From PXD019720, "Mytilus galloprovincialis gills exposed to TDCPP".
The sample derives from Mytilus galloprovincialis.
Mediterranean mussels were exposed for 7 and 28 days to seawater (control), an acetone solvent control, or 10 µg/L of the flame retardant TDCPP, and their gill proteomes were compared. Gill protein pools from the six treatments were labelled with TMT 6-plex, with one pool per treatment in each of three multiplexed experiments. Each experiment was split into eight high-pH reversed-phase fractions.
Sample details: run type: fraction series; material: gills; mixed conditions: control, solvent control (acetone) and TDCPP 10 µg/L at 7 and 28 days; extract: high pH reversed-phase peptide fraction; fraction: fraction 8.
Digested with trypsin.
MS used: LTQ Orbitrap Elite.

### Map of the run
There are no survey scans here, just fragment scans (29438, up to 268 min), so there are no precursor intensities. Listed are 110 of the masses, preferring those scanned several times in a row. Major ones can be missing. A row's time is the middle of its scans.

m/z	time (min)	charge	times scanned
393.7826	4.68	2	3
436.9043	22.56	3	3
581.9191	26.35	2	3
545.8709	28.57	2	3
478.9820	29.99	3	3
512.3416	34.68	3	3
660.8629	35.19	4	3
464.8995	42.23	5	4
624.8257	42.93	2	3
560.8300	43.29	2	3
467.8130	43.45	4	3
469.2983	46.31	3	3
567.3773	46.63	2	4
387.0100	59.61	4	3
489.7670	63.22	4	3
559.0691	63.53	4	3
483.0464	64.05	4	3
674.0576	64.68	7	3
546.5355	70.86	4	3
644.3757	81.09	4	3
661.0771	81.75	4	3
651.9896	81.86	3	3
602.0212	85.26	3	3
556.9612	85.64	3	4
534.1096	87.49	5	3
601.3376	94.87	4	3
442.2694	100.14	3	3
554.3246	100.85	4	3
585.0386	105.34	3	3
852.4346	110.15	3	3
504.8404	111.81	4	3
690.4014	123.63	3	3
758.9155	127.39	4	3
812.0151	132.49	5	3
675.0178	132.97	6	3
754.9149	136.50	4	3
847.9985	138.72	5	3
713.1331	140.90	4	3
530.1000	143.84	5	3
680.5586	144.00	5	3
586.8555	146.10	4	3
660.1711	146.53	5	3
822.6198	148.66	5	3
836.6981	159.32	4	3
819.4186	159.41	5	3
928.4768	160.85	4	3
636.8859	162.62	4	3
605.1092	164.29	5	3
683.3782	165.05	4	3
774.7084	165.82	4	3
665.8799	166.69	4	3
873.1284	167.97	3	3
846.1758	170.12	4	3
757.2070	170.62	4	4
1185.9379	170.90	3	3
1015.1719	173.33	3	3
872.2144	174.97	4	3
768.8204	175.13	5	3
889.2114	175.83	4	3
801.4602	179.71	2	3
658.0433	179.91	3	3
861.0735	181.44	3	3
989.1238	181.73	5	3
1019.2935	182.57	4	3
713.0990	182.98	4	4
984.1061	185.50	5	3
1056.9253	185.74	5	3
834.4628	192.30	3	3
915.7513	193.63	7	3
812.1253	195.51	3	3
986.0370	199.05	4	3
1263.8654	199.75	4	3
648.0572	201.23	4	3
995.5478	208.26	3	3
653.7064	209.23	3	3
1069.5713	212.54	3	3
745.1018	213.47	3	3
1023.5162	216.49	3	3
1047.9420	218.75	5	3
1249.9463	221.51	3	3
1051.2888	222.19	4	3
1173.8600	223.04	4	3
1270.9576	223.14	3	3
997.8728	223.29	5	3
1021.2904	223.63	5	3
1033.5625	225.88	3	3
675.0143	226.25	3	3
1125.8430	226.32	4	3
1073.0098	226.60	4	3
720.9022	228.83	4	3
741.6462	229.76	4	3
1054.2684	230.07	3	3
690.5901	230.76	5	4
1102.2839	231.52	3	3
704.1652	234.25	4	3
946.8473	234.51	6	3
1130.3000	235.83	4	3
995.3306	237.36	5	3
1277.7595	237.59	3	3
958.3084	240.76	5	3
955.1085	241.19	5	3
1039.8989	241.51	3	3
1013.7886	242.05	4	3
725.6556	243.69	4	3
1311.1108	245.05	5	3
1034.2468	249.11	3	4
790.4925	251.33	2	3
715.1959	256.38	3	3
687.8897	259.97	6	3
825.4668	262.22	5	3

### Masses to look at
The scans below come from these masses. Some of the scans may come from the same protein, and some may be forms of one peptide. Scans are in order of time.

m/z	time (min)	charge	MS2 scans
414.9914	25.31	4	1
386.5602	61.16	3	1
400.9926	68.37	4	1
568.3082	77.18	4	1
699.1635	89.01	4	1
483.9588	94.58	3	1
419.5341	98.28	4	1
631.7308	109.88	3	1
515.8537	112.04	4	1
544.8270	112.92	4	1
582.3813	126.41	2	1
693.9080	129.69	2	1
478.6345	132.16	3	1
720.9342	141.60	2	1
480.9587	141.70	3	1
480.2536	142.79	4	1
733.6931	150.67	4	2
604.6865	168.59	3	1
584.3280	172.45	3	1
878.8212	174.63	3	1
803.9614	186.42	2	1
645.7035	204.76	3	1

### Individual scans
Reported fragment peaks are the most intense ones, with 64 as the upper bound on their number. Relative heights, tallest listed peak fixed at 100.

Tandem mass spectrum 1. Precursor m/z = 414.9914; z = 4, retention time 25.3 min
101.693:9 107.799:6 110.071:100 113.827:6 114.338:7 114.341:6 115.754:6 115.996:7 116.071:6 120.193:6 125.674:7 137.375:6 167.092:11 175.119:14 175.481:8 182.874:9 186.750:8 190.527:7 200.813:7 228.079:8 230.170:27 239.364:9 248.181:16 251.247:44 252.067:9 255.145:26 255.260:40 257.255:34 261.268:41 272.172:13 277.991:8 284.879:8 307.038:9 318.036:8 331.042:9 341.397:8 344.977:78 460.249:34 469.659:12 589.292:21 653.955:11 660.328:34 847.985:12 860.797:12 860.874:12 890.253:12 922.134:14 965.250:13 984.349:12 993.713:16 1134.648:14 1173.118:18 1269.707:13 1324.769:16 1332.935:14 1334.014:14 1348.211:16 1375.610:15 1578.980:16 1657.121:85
Proposed sequence: (+229.16)-K(+229.16)SVHSAESTPR
Estimated confidence: fairly confident
Source protein: Uncharacterized protein (MGAL_10B054782, A0A8B6CF55)
Annotation:
immonium H	110.071
y1	175.119
intact tag	230.170
y2-NH3	255.145
y2	272.172
y4	460.249
y5	589.292
y6	660.328

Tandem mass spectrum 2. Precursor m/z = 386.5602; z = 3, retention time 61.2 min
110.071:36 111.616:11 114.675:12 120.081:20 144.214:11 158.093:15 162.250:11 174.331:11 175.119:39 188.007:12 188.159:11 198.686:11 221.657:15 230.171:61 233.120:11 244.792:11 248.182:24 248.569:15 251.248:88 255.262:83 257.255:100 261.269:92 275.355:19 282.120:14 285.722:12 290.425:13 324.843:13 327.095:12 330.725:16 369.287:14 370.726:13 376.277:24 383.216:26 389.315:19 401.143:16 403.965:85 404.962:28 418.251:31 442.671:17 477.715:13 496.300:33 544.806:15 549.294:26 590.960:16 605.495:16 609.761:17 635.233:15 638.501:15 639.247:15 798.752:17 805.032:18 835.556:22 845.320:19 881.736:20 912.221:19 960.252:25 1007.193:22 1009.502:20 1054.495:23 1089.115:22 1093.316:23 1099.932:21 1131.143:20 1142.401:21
Proposed sequence: (+229.16)-STMLLAHR
Estimated confidence: tentative
Source protein: BTB/POZ domain-containing protein 3/6 (MGAL_10B055409, A0A8B6BUM8), if the peptide is right
Annotation:
immonium H	110.071
y1-NH3	158.093
y1	175.119
intact tag	230.171
y3	383.216
b2	418.251
y4	496.300
b3	549.294

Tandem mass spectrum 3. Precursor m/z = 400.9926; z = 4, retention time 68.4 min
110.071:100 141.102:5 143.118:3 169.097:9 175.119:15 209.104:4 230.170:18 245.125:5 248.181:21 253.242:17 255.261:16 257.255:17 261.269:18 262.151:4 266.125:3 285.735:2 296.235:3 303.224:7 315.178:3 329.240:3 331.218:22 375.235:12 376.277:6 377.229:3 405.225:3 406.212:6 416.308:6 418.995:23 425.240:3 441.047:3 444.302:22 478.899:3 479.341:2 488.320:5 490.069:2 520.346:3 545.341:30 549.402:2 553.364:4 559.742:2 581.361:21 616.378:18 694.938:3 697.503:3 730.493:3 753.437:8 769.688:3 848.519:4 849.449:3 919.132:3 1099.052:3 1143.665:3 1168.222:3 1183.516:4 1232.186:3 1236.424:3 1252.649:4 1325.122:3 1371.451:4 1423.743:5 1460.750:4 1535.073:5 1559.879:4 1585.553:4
Proposed sequence: (+229.16)-TLHPAVHAGILSR
Estimated confidence: confident
Source protein: Bifunctional purine biosynthesis protein ATIC (MGAL_10B056765, A0A8B6CPA4)
Annotation:
immonium H	110.071
int. PA-CO	141.102
int. PA	169.097
y1	175.119
int. HA	209.104
intact tag	230.170
y2-NH3	245.125
y2	262.151
int. HAG	266.125
a1	303.224
b1	331.218
y3	375.235
int. HPAV	405.225
a2	416.308
b2	444.302
y4	488.320
y5	545.341
a3	553.364
b3	581.361
y6	616.378
y7	753.437
b6	848.519

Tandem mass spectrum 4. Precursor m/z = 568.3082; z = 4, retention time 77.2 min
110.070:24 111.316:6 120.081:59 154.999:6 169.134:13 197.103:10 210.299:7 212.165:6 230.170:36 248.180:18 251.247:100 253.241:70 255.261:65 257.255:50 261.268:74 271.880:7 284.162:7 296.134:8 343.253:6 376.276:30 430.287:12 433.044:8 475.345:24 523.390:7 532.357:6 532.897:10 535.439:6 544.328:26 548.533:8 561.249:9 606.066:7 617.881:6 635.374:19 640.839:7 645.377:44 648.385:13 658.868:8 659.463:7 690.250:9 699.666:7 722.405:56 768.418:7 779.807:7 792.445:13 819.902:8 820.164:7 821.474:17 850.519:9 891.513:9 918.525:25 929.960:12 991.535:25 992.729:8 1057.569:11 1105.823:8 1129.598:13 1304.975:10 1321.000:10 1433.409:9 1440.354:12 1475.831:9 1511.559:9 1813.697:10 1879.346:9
Proposed sequence: (+229.16)-LSNTFQAHSHPVSC(+57.02)VK(+229.16)
Estimated confidence: confident
Source protein: Sperm-associated antigen 16 protein (MGAL_10B035257, A0A8B6CBF6)
Annotation:
immonium H	110.070
immonium F	120.081
intact tag	230.170
int. PVS	284.162
int. AHS	296.134
b1	343.253
y1	376.276
b2	430.287
y2	475.345
b3	544.328
y3	635.374
b4	645.377
y4	722.405
b5	792.445
y5	821.474
y6	918.525
b7	991.535

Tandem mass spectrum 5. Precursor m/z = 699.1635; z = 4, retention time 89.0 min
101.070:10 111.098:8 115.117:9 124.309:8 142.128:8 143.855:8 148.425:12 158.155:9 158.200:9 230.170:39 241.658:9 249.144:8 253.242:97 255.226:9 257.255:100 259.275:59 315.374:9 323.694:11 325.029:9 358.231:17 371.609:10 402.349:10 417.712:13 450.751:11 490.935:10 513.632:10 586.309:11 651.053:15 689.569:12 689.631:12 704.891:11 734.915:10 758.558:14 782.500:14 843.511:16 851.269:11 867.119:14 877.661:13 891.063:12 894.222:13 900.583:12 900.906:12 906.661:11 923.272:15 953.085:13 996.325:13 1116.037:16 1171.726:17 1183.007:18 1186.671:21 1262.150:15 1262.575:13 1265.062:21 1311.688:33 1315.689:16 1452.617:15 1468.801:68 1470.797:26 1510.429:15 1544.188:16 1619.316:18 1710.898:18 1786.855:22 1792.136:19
Proposed sequence: (+229.16)-QIAAK(+229.16)INQPGQGGGDTGPLK(+229.16)R
Estimated confidence: fairly confident
Source protein: Far upstream element-binding protein (MGAL_10B027877, A0A8B6FWW3)
Annotation:
immonium Q	101.070
intact tag	230.170
b1	358.231
y13++	734.915
y5-NH3	782.500
y6	900.583
y10	1186.671
y13	1468.801
y15	1710.898

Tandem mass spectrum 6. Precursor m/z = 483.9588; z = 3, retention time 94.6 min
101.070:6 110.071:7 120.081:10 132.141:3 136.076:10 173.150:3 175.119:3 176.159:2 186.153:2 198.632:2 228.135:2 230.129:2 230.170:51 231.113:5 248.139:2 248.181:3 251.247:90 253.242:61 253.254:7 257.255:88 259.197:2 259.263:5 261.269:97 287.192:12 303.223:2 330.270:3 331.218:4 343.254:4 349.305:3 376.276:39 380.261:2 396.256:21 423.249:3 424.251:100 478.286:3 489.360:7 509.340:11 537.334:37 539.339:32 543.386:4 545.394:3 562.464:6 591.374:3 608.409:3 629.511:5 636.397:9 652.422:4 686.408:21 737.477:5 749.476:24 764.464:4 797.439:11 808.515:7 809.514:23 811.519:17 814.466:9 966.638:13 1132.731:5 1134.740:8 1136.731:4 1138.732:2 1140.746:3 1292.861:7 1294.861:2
Proposed sequence: (+229.16)-GHLVQFYK(+229.16)
Estimated confidence: confident
Source protein: Uncharacterized protein (MGAL_10B016439, A0A8B6GYH3)
Annotation:
immonium Q	101.070
immonium H	110.071
immonium F	120.081
immonium Y	136.076
intact tag	230.170
a1	259.197
b1	287.192
y1	376.276
a2	396.256
b2	424.251
prec-NH3+++	478.286
a3	509.340
b3	537.334
y2	539.339
a4	608.409
b4	636.397
y3	686.408
b5	764.464
y4-NH3	797.439
y4	814.466

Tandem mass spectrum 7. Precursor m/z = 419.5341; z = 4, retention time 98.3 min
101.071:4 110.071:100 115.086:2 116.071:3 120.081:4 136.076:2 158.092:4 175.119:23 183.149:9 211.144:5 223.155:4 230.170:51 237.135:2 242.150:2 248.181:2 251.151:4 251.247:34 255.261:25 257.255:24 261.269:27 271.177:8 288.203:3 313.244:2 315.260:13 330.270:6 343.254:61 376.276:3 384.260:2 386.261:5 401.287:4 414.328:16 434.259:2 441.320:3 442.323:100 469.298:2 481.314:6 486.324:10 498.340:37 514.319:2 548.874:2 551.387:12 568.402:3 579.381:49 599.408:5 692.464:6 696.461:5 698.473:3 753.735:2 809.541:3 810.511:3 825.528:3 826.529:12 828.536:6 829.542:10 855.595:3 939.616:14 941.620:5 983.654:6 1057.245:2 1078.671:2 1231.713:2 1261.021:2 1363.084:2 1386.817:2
Proposed sequence: (+229.16)-LVHIQK(+229.16)PILR
Estimated confidence: confident
Source protein: Aspartyl aminopeptidase (MGAL_10B022580, A0A8B6CUP0)
Annotation:
immonium Q	101.071
immonium H	110.071
y1-NH3	158.092
y1	175.119
int. PI-CO	183.149
int. PI	211.144
int. HI-CO	223.155
intact tag	230.170
int. VH	237.135
int. IQ	242.150
int. HI	251.151
y2-NH3	271.177
y2	288.203
a1	315.260
b1	343.254
y3-NH3	384.260
y3	401.287
a2	414.328
b2	442.323
y4-NH3	481.314
int. QK(+229.16)	486.324
y4	498.340
y7++	548.874
a3	551.387
int. K(+229.16)PI	568.402
b3	579.381
int. IQK(+229.16)	599.408
b4	692.464
int. IQK(+229.16)P	696.461
y5	855.595
y6	983.654

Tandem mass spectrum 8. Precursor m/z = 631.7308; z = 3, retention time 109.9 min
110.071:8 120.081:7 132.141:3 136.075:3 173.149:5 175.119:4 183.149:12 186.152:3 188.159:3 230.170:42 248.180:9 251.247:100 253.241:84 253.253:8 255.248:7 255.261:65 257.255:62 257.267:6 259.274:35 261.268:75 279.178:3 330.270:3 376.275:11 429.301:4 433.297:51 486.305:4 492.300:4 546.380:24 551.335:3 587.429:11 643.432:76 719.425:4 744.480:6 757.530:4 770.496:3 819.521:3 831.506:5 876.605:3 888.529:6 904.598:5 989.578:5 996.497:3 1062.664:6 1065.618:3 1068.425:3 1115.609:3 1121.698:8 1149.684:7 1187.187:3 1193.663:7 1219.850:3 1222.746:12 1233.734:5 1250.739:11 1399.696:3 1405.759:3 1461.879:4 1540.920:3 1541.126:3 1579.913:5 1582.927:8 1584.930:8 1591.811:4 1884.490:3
Proposed sequence: (+229.16)-K(+229.16)LGFTGSTPIGK(+229.16)
Estimated confidence: confident
Source protein: Formyltetrahydrofolate dehydrogenase (MGAL_10B056809, A0A8B6EE15)
Annotation:
immonium F	120.081
intact tag	230.170
y1	376.275
y2	433.297
y3	546.380
b1	587.429
y4	643.432
y5	744.480
b3	757.530
y6	831.506
a4	876.605
y7	888.529
b4	904.598
y8	989.578
b6	1062.664
a7	1121.698
b7	1149.684
y10	1193.663
a8	1222.746
b8-NH3	1233.734
b8	1250.739

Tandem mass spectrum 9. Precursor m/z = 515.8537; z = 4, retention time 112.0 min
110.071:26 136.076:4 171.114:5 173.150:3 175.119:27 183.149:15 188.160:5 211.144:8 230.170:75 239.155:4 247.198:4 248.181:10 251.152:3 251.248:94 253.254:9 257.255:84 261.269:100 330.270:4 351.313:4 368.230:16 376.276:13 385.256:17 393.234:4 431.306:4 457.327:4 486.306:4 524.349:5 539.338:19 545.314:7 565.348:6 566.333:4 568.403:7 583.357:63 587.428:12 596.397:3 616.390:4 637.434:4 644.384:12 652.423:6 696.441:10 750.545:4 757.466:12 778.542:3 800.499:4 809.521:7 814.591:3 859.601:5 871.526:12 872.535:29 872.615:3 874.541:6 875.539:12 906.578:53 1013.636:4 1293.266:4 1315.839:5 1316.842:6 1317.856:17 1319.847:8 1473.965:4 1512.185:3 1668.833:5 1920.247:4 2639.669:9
Proposed sequence: (+229.16)-K(+229.16)PLK(+229.16)PIIPTPLR
Estimated confidence: confident
Source protein: Cytokine-like nuclear factor N-PAC (MGAL_10B076947, A0A8B6GPA0)
Annotation:
y1	175.119
intact tag	230.170
y3-NH3	368.230
y3	385.256
y4	486.306
y5-H2O	565.348
y5-NH3	566.333
int. PLK(+229.16)	568.403
y5	583.357
b1	587.428
y6	696.441
int. PLK(+229.16)PI	778.542
y7	809.521
y8	906.578
y11	1473.965

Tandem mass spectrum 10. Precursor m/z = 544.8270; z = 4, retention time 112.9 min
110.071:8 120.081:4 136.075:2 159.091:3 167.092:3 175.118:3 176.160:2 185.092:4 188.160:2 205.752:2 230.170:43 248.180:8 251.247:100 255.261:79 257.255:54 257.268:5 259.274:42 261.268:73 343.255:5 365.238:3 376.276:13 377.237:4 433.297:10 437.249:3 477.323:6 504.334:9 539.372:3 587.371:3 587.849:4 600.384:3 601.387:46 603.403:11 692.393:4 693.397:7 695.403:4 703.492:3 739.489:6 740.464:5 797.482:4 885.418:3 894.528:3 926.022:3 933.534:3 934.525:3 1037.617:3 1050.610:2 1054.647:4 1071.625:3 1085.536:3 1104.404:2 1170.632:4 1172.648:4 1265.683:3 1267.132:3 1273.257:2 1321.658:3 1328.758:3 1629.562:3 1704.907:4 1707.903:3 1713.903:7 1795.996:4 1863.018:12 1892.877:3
Proposed sequence: (+229.16)-FK(+229.16)DWSPSLRPAGK(+229.16)
Estimated confidence: fairly confident
Source protein: Uncharacterized protein (MGAL_10B054782, A0A8B6CF55)
Annotation:
immonium F	120.081
immonium W	159.091
intact tag	230.170
y1	376.276
b1	377.237
y2	433.297
y3	504.334
y4	601.387
y5-NH3	740.464
y8	1054.647

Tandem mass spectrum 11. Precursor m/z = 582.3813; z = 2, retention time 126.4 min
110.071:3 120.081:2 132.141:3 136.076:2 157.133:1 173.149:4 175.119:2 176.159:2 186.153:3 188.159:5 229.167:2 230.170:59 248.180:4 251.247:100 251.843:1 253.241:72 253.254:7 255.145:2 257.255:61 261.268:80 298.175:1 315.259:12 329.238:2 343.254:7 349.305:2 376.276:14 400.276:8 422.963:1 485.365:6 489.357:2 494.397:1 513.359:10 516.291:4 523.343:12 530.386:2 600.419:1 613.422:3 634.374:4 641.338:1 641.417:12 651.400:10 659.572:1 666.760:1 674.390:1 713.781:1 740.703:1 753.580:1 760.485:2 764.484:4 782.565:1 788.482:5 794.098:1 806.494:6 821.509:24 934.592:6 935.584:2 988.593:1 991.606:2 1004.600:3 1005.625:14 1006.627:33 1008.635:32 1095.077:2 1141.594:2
Proposed sequence: unknown

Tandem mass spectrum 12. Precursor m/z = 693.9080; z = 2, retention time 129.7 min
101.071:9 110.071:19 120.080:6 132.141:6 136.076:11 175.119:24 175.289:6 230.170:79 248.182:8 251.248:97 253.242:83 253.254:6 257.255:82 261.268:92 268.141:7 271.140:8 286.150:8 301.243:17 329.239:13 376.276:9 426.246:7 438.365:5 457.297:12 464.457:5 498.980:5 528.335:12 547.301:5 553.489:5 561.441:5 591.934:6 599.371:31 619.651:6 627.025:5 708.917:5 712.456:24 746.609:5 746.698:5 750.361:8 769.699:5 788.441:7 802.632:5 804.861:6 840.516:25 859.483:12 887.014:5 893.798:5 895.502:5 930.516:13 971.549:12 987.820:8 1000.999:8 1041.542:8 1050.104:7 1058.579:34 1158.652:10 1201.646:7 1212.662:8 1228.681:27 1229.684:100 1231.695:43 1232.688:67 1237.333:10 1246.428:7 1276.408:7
Proposed sequence: (+229.16)-VQAAIQMIQR
Estimated confidence: confident
Source protein: Far upstream element-binding protein (MGAL_10B027877, A0A8B6FWW3)
Annotation:
immonium Q	101.071
y1	175.119
intact tag	230.170
int. QAA	271.140
y2-NH3	286.150
a1	301.243
b1	329.239
b2	457.297
b3	528.335
y4	547.301
b4	599.371
b5	712.456
y6	788.441
b6	840.516
y7	859.483
y8	930.516
b7	971.549
y9-NH3	1041.542
y9	1058.579

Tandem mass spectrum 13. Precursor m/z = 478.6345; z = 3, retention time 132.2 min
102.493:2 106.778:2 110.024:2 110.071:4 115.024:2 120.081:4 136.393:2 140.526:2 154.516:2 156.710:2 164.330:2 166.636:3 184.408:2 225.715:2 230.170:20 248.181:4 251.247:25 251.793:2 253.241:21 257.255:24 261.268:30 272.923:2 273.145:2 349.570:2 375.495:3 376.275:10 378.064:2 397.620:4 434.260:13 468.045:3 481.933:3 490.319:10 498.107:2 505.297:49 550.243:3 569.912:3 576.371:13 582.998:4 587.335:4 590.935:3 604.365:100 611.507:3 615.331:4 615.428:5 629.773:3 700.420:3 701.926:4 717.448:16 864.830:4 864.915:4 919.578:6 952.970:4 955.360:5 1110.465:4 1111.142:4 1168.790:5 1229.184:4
Proposed sequence: (+229.16)-GFAVIINNK(+229.16)
Estimated confidence: confident
Source protein: Caspase 7 (MGAL_10B020689, A0A8B6CB06)
Annotation:
immonium F	120.081
intact tag	230.170
y1	376.275
b2	434.260
y2	490.319
b3	505.297
a4	576.371
y3-NH3	587.335
b4	604.365
y4-NH3	700.420
b5	717.448

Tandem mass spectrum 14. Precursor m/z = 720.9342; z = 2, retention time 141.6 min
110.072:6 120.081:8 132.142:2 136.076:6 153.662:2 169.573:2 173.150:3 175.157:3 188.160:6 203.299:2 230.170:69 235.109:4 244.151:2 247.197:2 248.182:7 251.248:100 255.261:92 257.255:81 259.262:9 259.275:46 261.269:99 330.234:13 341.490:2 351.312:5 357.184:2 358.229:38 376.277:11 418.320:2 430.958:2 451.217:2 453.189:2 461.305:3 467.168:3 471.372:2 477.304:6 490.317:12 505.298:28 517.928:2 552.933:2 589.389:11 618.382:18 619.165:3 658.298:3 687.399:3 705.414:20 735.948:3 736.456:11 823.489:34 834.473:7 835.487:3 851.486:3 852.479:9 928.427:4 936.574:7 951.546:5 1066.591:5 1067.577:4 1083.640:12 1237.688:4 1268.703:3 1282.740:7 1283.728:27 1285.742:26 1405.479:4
Proposed sequence: (+229.16)-QFISFVNK(+229.16)
Estimated confidence: confident
Source protein: Aspartyl aminopeptidase (MGAL_10B022580, A0A8B6CUP0)
Annotation:
immonium F	120.081
intact tag	230.170
a1	330.234
b1	358.229
y1	376.277
a2	477.304
y2	490.317
b2	505.298
y3	589.389
b3	618.382
b4-H2O	687.399
b4	705.414
y4	736.456
y5	823.489
b5-H2O	834.473
b5	852.479
y6	936.574
b6	951.546
y7	1083.640

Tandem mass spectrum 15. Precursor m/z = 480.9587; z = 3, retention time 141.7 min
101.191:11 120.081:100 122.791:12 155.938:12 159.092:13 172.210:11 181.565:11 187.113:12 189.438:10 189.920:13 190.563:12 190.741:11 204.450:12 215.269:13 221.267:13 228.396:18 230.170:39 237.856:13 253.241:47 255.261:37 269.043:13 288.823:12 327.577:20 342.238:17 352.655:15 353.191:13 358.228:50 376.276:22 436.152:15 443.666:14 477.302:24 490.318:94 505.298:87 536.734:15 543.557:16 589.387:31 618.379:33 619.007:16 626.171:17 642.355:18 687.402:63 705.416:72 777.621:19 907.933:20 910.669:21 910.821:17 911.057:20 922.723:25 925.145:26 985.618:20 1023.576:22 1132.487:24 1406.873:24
The same neutral mass as scan 14, in a different charge state and at about the same time. The peaks in common include that scan's b1, b2, b3, b4, y1, y2 and y3.
Proposed sequence: (+229.16)-QFISFVNK(+229.16)
Estimated confidence: confident
Source protein: Aspartyl aminopeptidase (MGAL_10B022580, A0A8B6CUP0)
Annotation:
immonium F	120.081
intact tag	230.170
b1	358.228
y1	376.276
a2	477.302
y2	490.318
b2	505.298
y3	589.387
b3	618.379
b4-H2O	687.402
b4	705.416

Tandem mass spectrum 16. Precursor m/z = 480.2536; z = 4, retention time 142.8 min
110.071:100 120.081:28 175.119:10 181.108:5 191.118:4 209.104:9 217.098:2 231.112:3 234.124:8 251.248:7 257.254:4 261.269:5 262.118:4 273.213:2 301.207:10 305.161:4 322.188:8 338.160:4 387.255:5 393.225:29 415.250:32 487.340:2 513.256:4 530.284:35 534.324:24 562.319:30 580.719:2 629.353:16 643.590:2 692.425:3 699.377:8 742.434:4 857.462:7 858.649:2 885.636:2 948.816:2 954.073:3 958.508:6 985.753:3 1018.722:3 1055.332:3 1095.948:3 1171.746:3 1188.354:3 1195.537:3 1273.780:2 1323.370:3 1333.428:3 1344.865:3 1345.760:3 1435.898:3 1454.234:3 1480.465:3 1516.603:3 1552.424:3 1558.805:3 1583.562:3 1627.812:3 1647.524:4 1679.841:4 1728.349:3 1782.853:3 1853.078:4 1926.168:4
Proposed sequence: (+229.16)-ANFHNFTDLVHAFR
Estimated confidence: confident
Source protein: Uncharacterized protein (MGAL_10B054782, A0A8B6CF55)
Annotation:
immonium H	110.071
immonium F	120.081
y1	175.119
int. HA-CO	181.108
int. HA	209.104
int. NF-CO	234.124
int. NF	262.118
a1	273.213
b1	301.207
y2-NH3	305.161
y2	322.188
a2	387.255
y3	393.225
b2	415.250
y4-NH3	513.256
y4	530.284
a3	534.324
b3	562.319
y5	629.353
b4	699.377
y6	742.434
y7	857.462
y8	958.508

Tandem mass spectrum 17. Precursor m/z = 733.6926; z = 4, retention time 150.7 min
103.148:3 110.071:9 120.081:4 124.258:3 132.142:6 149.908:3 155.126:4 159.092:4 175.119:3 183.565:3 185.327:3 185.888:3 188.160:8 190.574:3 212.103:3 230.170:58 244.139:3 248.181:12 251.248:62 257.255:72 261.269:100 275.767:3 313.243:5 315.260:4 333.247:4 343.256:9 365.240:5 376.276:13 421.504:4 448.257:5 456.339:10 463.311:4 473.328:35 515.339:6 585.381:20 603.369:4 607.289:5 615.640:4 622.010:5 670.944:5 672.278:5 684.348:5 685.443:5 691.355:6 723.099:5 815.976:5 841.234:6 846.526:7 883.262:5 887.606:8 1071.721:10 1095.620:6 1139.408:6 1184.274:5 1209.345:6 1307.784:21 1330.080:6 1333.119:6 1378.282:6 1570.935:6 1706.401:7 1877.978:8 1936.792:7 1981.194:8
Proposed sequence: (+229.16)-LLEPFK(+229.16)GNLC(+57.02)ETLAGK(+229.16)PK(+229.16)
Estimated confidence: fairly confident
Source protein: Caspase 7 (MGAL_10B020689, A0A8B6CB06)
Annotation:
immonium F	120.081
intact tag	230.170
a1	315.260
b1	343.256
y1	376.276
b2	456.339
y2	473.328
b3	585.381
b10++	815.976
y4	887.606
y6	1071.721

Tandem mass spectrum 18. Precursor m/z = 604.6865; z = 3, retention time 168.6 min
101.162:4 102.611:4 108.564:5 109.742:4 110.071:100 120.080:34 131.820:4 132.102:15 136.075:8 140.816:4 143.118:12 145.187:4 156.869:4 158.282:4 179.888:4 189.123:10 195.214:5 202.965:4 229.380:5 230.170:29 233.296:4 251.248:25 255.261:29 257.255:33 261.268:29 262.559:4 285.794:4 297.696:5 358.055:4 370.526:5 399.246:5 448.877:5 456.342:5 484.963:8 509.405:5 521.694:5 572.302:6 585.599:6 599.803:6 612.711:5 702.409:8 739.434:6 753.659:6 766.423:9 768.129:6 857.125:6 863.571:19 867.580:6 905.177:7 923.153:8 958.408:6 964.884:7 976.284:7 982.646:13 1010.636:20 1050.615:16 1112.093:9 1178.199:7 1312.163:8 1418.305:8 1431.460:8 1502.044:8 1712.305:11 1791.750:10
Proposed sequence: (+229.16)-K(+229.16)LYFHSFLEGL
Estimated confidence: fairly confident
Source protein: Uncharacterized protein (MGAL_10B005902, A0A8B6GYD3)
Annotation:
immonium H	110.071
immonium F	120.080
y1	132.102
immonium Y	136.075
y2	189.123
intact tag	230.170
b8-NH3++	739.434
b3	863.571
a4	982.646
b4	1010.636

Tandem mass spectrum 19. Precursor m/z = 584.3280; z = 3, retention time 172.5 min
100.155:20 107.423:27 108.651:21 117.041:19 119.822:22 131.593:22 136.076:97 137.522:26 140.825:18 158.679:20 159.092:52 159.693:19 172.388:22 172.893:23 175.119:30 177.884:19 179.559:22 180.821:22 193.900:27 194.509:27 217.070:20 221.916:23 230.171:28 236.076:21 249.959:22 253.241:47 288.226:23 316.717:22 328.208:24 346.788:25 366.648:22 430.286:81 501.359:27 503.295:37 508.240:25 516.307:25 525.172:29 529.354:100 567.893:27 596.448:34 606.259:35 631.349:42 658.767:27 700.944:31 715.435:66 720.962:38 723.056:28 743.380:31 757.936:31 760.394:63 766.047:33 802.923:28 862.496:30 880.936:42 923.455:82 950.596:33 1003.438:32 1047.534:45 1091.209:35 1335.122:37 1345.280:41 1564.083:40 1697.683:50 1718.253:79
Proposed sequence: (+229.16)-ISVWLYEQTNLR
Estimated confidence: confident
Source protein: Small nuclear ribonucleoprotein E (MGAL_10B018075, A0A8B6CP63)
Annotation:
immonium Y	136.076
immonium W	159.092
y1	175.119
intact tag	230.171
b2	430.286
a3	501.359
y4	503.295
b3	529.354
y5	631.349
b4	715.435
y6	760.394
y7	923.455

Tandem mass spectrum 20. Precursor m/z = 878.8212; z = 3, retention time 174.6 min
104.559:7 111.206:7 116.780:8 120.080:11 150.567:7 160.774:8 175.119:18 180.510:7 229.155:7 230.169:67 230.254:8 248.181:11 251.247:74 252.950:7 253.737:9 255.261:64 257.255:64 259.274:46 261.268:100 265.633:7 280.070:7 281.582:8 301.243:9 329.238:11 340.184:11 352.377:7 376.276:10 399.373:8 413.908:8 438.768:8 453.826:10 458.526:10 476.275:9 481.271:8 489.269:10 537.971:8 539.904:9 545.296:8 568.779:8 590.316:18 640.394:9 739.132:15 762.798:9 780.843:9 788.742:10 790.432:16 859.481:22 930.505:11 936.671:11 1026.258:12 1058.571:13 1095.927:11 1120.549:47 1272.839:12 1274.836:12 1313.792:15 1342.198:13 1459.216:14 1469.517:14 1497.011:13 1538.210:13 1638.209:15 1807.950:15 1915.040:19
Compared with scan 12, this peptide measures about 1247.64 Da heavier. The peaks in common include that scan's b1, y1, y7 and y9.
Proposed sequence: (+229.16)-VC(+57.02)TISGASDK(+229.16)VQAAIQMIQR
Estimated confidence: fairly confident
Source protein: Far upstream element-binding protein (MGAL_10B027877, A0A8B6FWW3)
Annotation:
y1	175.119
intact tag	230.169
a1	301.243
b1	329.238
b2	489.269
b3	590.316
b5	790.432
y7	859.481
y9	1058.571
b9	1120.549
y16-NH3	1915.040

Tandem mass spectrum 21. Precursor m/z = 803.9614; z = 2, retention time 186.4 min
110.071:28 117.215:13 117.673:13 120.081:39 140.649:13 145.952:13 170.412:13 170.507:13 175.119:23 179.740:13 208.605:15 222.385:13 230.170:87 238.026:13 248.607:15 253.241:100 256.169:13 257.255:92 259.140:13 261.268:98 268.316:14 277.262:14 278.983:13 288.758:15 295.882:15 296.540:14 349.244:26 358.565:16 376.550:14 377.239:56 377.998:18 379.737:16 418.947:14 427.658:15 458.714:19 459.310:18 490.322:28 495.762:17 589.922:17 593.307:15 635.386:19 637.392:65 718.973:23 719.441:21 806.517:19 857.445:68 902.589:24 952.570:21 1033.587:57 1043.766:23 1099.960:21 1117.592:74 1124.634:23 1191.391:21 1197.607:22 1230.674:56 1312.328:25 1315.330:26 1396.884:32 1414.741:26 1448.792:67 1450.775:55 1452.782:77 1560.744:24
Proposed sequence: (+229.16)-FLFLGPEIGGATR
Estimated confidence: confident
Source protein: Cytokine-like nuclear factor N-PAC (MGAL_10B076947, A0A8B6GPA0)
Annotation:
immonium F	120.081
y1	175.119
intact tag	230.170
y2-NH3	259.140
a1	349.244
b1	377.239
b2	490.322
b3	637.392
y9	857.445
b7	1033.587
y11	1117.592
y12	1230.674

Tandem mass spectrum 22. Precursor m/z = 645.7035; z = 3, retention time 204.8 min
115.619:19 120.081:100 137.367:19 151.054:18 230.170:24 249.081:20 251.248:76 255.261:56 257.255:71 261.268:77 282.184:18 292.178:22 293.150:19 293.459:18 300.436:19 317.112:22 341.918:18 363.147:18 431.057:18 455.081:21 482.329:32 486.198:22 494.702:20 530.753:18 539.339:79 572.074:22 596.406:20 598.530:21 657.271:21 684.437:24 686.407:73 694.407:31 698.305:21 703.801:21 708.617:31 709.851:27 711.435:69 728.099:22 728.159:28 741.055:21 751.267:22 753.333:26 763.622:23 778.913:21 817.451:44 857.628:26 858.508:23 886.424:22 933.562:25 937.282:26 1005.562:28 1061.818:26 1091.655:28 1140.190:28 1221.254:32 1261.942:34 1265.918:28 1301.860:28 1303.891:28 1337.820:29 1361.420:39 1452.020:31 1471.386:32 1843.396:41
Proposed sequence: (+229.16)-RLPDFFLMFYK(+229.16)
Estimated confidence: confident
Source protein: Uncharacterized protein (MGAL_10B005902, A0A8B6GYD3)
Annotation:
immonium F	120.081
intact tag	230.170
b2-NH3	482.329
y2	539.339
b3	596.406
y3	686.407
b4-NH3	694.407
b4	711.435
y4	817.451
b5	858.508
b6	1005.562

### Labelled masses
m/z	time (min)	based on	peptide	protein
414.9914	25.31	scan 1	(+229.16)-K(+229.16)SVHSAESTPR	Uncharacterized protein (A0A8B6CF55)
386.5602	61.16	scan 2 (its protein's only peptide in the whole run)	(+229.16)-STMLLAHR (uncertain)	BTB/POZ domain-containing protein 3/6 (A0A8B6BUM8), if the peptide is right (rests on one peptide)
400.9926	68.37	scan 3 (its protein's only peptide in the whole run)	(+229.16)-TLHPAVHAGILSR	Bifunctional purine biosynthesis protein ATIC (A0A8B6CPA4) (rests on one peptide)
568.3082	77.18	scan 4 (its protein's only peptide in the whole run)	(+229.16)-LSNTFQAHSHPVSC(+57.02)VK(+229.16)	Sperm-associated antigen 16 protein (A0A8B6CBF6) (rests on one peptide)
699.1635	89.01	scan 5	(+229.16)-QIAAK(+229.16)INQPGQGGGDTGPLK(+229.16)R	Far upstream element-binding protein (A0A8B6FWW3)
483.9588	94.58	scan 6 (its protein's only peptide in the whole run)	(+229.16)-GHLVQFYK(+229.16)	Uncharacterized protein (A0A8B6GYH3) (rests on one peptide)
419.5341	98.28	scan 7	(+229.16)-LVHIQK(+229.16)PILR	Aspartyl aminopeptidase (A0A8B6CUP0)
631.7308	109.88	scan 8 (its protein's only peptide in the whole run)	(+229.16)-K(+229.16)LGFTGSTPIGK(+229.16)	Formyltetrahydrofolate dehydrogenase (A0A8B6EE15) (rests on one peptide)
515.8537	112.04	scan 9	(+229.16)-K(+229.16)PLK(+229.16)PIIPTPLR	Cytokine-like nuclear factor N-PAC (A0A8B6GPA0)
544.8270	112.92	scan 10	(+229.16)-FK(+229.16)DWSPSLRPAGK(+229.16)	Uncharacterized protein (A0A8B6CF55)
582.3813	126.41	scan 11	no label	-
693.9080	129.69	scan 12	(+229.16)-VQAAIQMIQR	Far upstream element-binding protein (A0A8B6FWW3)
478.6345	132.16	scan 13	(+229.16)-GFAVIINNK(+229.16)	Caspase 7 (A0A8B6CB06)
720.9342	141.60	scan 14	(+229.16)-QFISFVNK(+229.16)	Aspartyl aminopeptidase (A0A8B6CUP0)
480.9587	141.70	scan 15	(+229.16)-QFISFVNK(+229.16)	Aspartyl aminopeptidase (A0A8B6CUP0)
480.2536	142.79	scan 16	(+229.16)-ANFHNFTDLVHAFR	Uncharacterized protein (A0A8B6CF55)
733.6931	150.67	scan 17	(+229.16)-LLEPFK(+229.16)GNLC(+57.02)ETLAGK(+229.16)PK(+229.16)	Caspase 7 (A0A8B6CB06)
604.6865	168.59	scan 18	(+229.16)-K(+229.16)LYFHSFLEGL	Uncharacterized protein (A0A8B6GYD3)
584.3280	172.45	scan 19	(+229.16)-ISVWLYEQTNLR	Small nuclear ribonucleoprotein E (A0A8B6CP63)
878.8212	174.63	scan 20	(+229.16)-VC(+57.02)TISGASDK(+229.16)VQAAIQMIQR	Far upstream element-binding protein (A0A8B6FWW3)
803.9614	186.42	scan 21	(+229.16)-FLFLGPEIGGATR	Cytokine-like nuclear factor N-PAC (A0A8B6GPA0)
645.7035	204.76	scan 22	(+229.16)-RLPDFFLMFYK(+229.16)	Uncharacterized protein (A0A8B6GYD3)

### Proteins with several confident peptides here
- Scans 1, 10 and 16: 3 peptides of Uncharacterized protein (MGAL_10B054782, A0A8B6CF55). These scans cover residues 21-33, 284-297 and 386-396 of its 717 residues.
- Scans 5, 12 and 20: 3 peptides of Far upstream element-binding protein (MGAL_10B027877, A0A8B6FWW3). These scans cover residues 25-45 and 347-366 of its 727 residues.
- Scans 7, 14 and 15: 2 peptides of Aspartyl aminopeptidase (MGAL_10B022580, A0A8B6CUP0). These scans cover residues 24-31 and 156-165 of its 476 residues.
- Scans 9 and 21: 2 peptides of Cytokine-like nuclear factor N-PAC (MGAL_10B076947, A0A8B6GPA0). These scans cover residues 80-91 and 246-258 of its 312 residues.
- Scans 13 and 17: 2 peptides of Caspase 7 (MGAL_10B020689, A0A8B6CB06). These scans cover residues 59-67 and 153-170 of its 300 residues.
- Scans 18 and 22: 2 peptides of Uncharacterized protein (MGAL_10B005902, A0A8B6GYD3). These scans cover residues 753-763 and 987-997 of its 997 residues.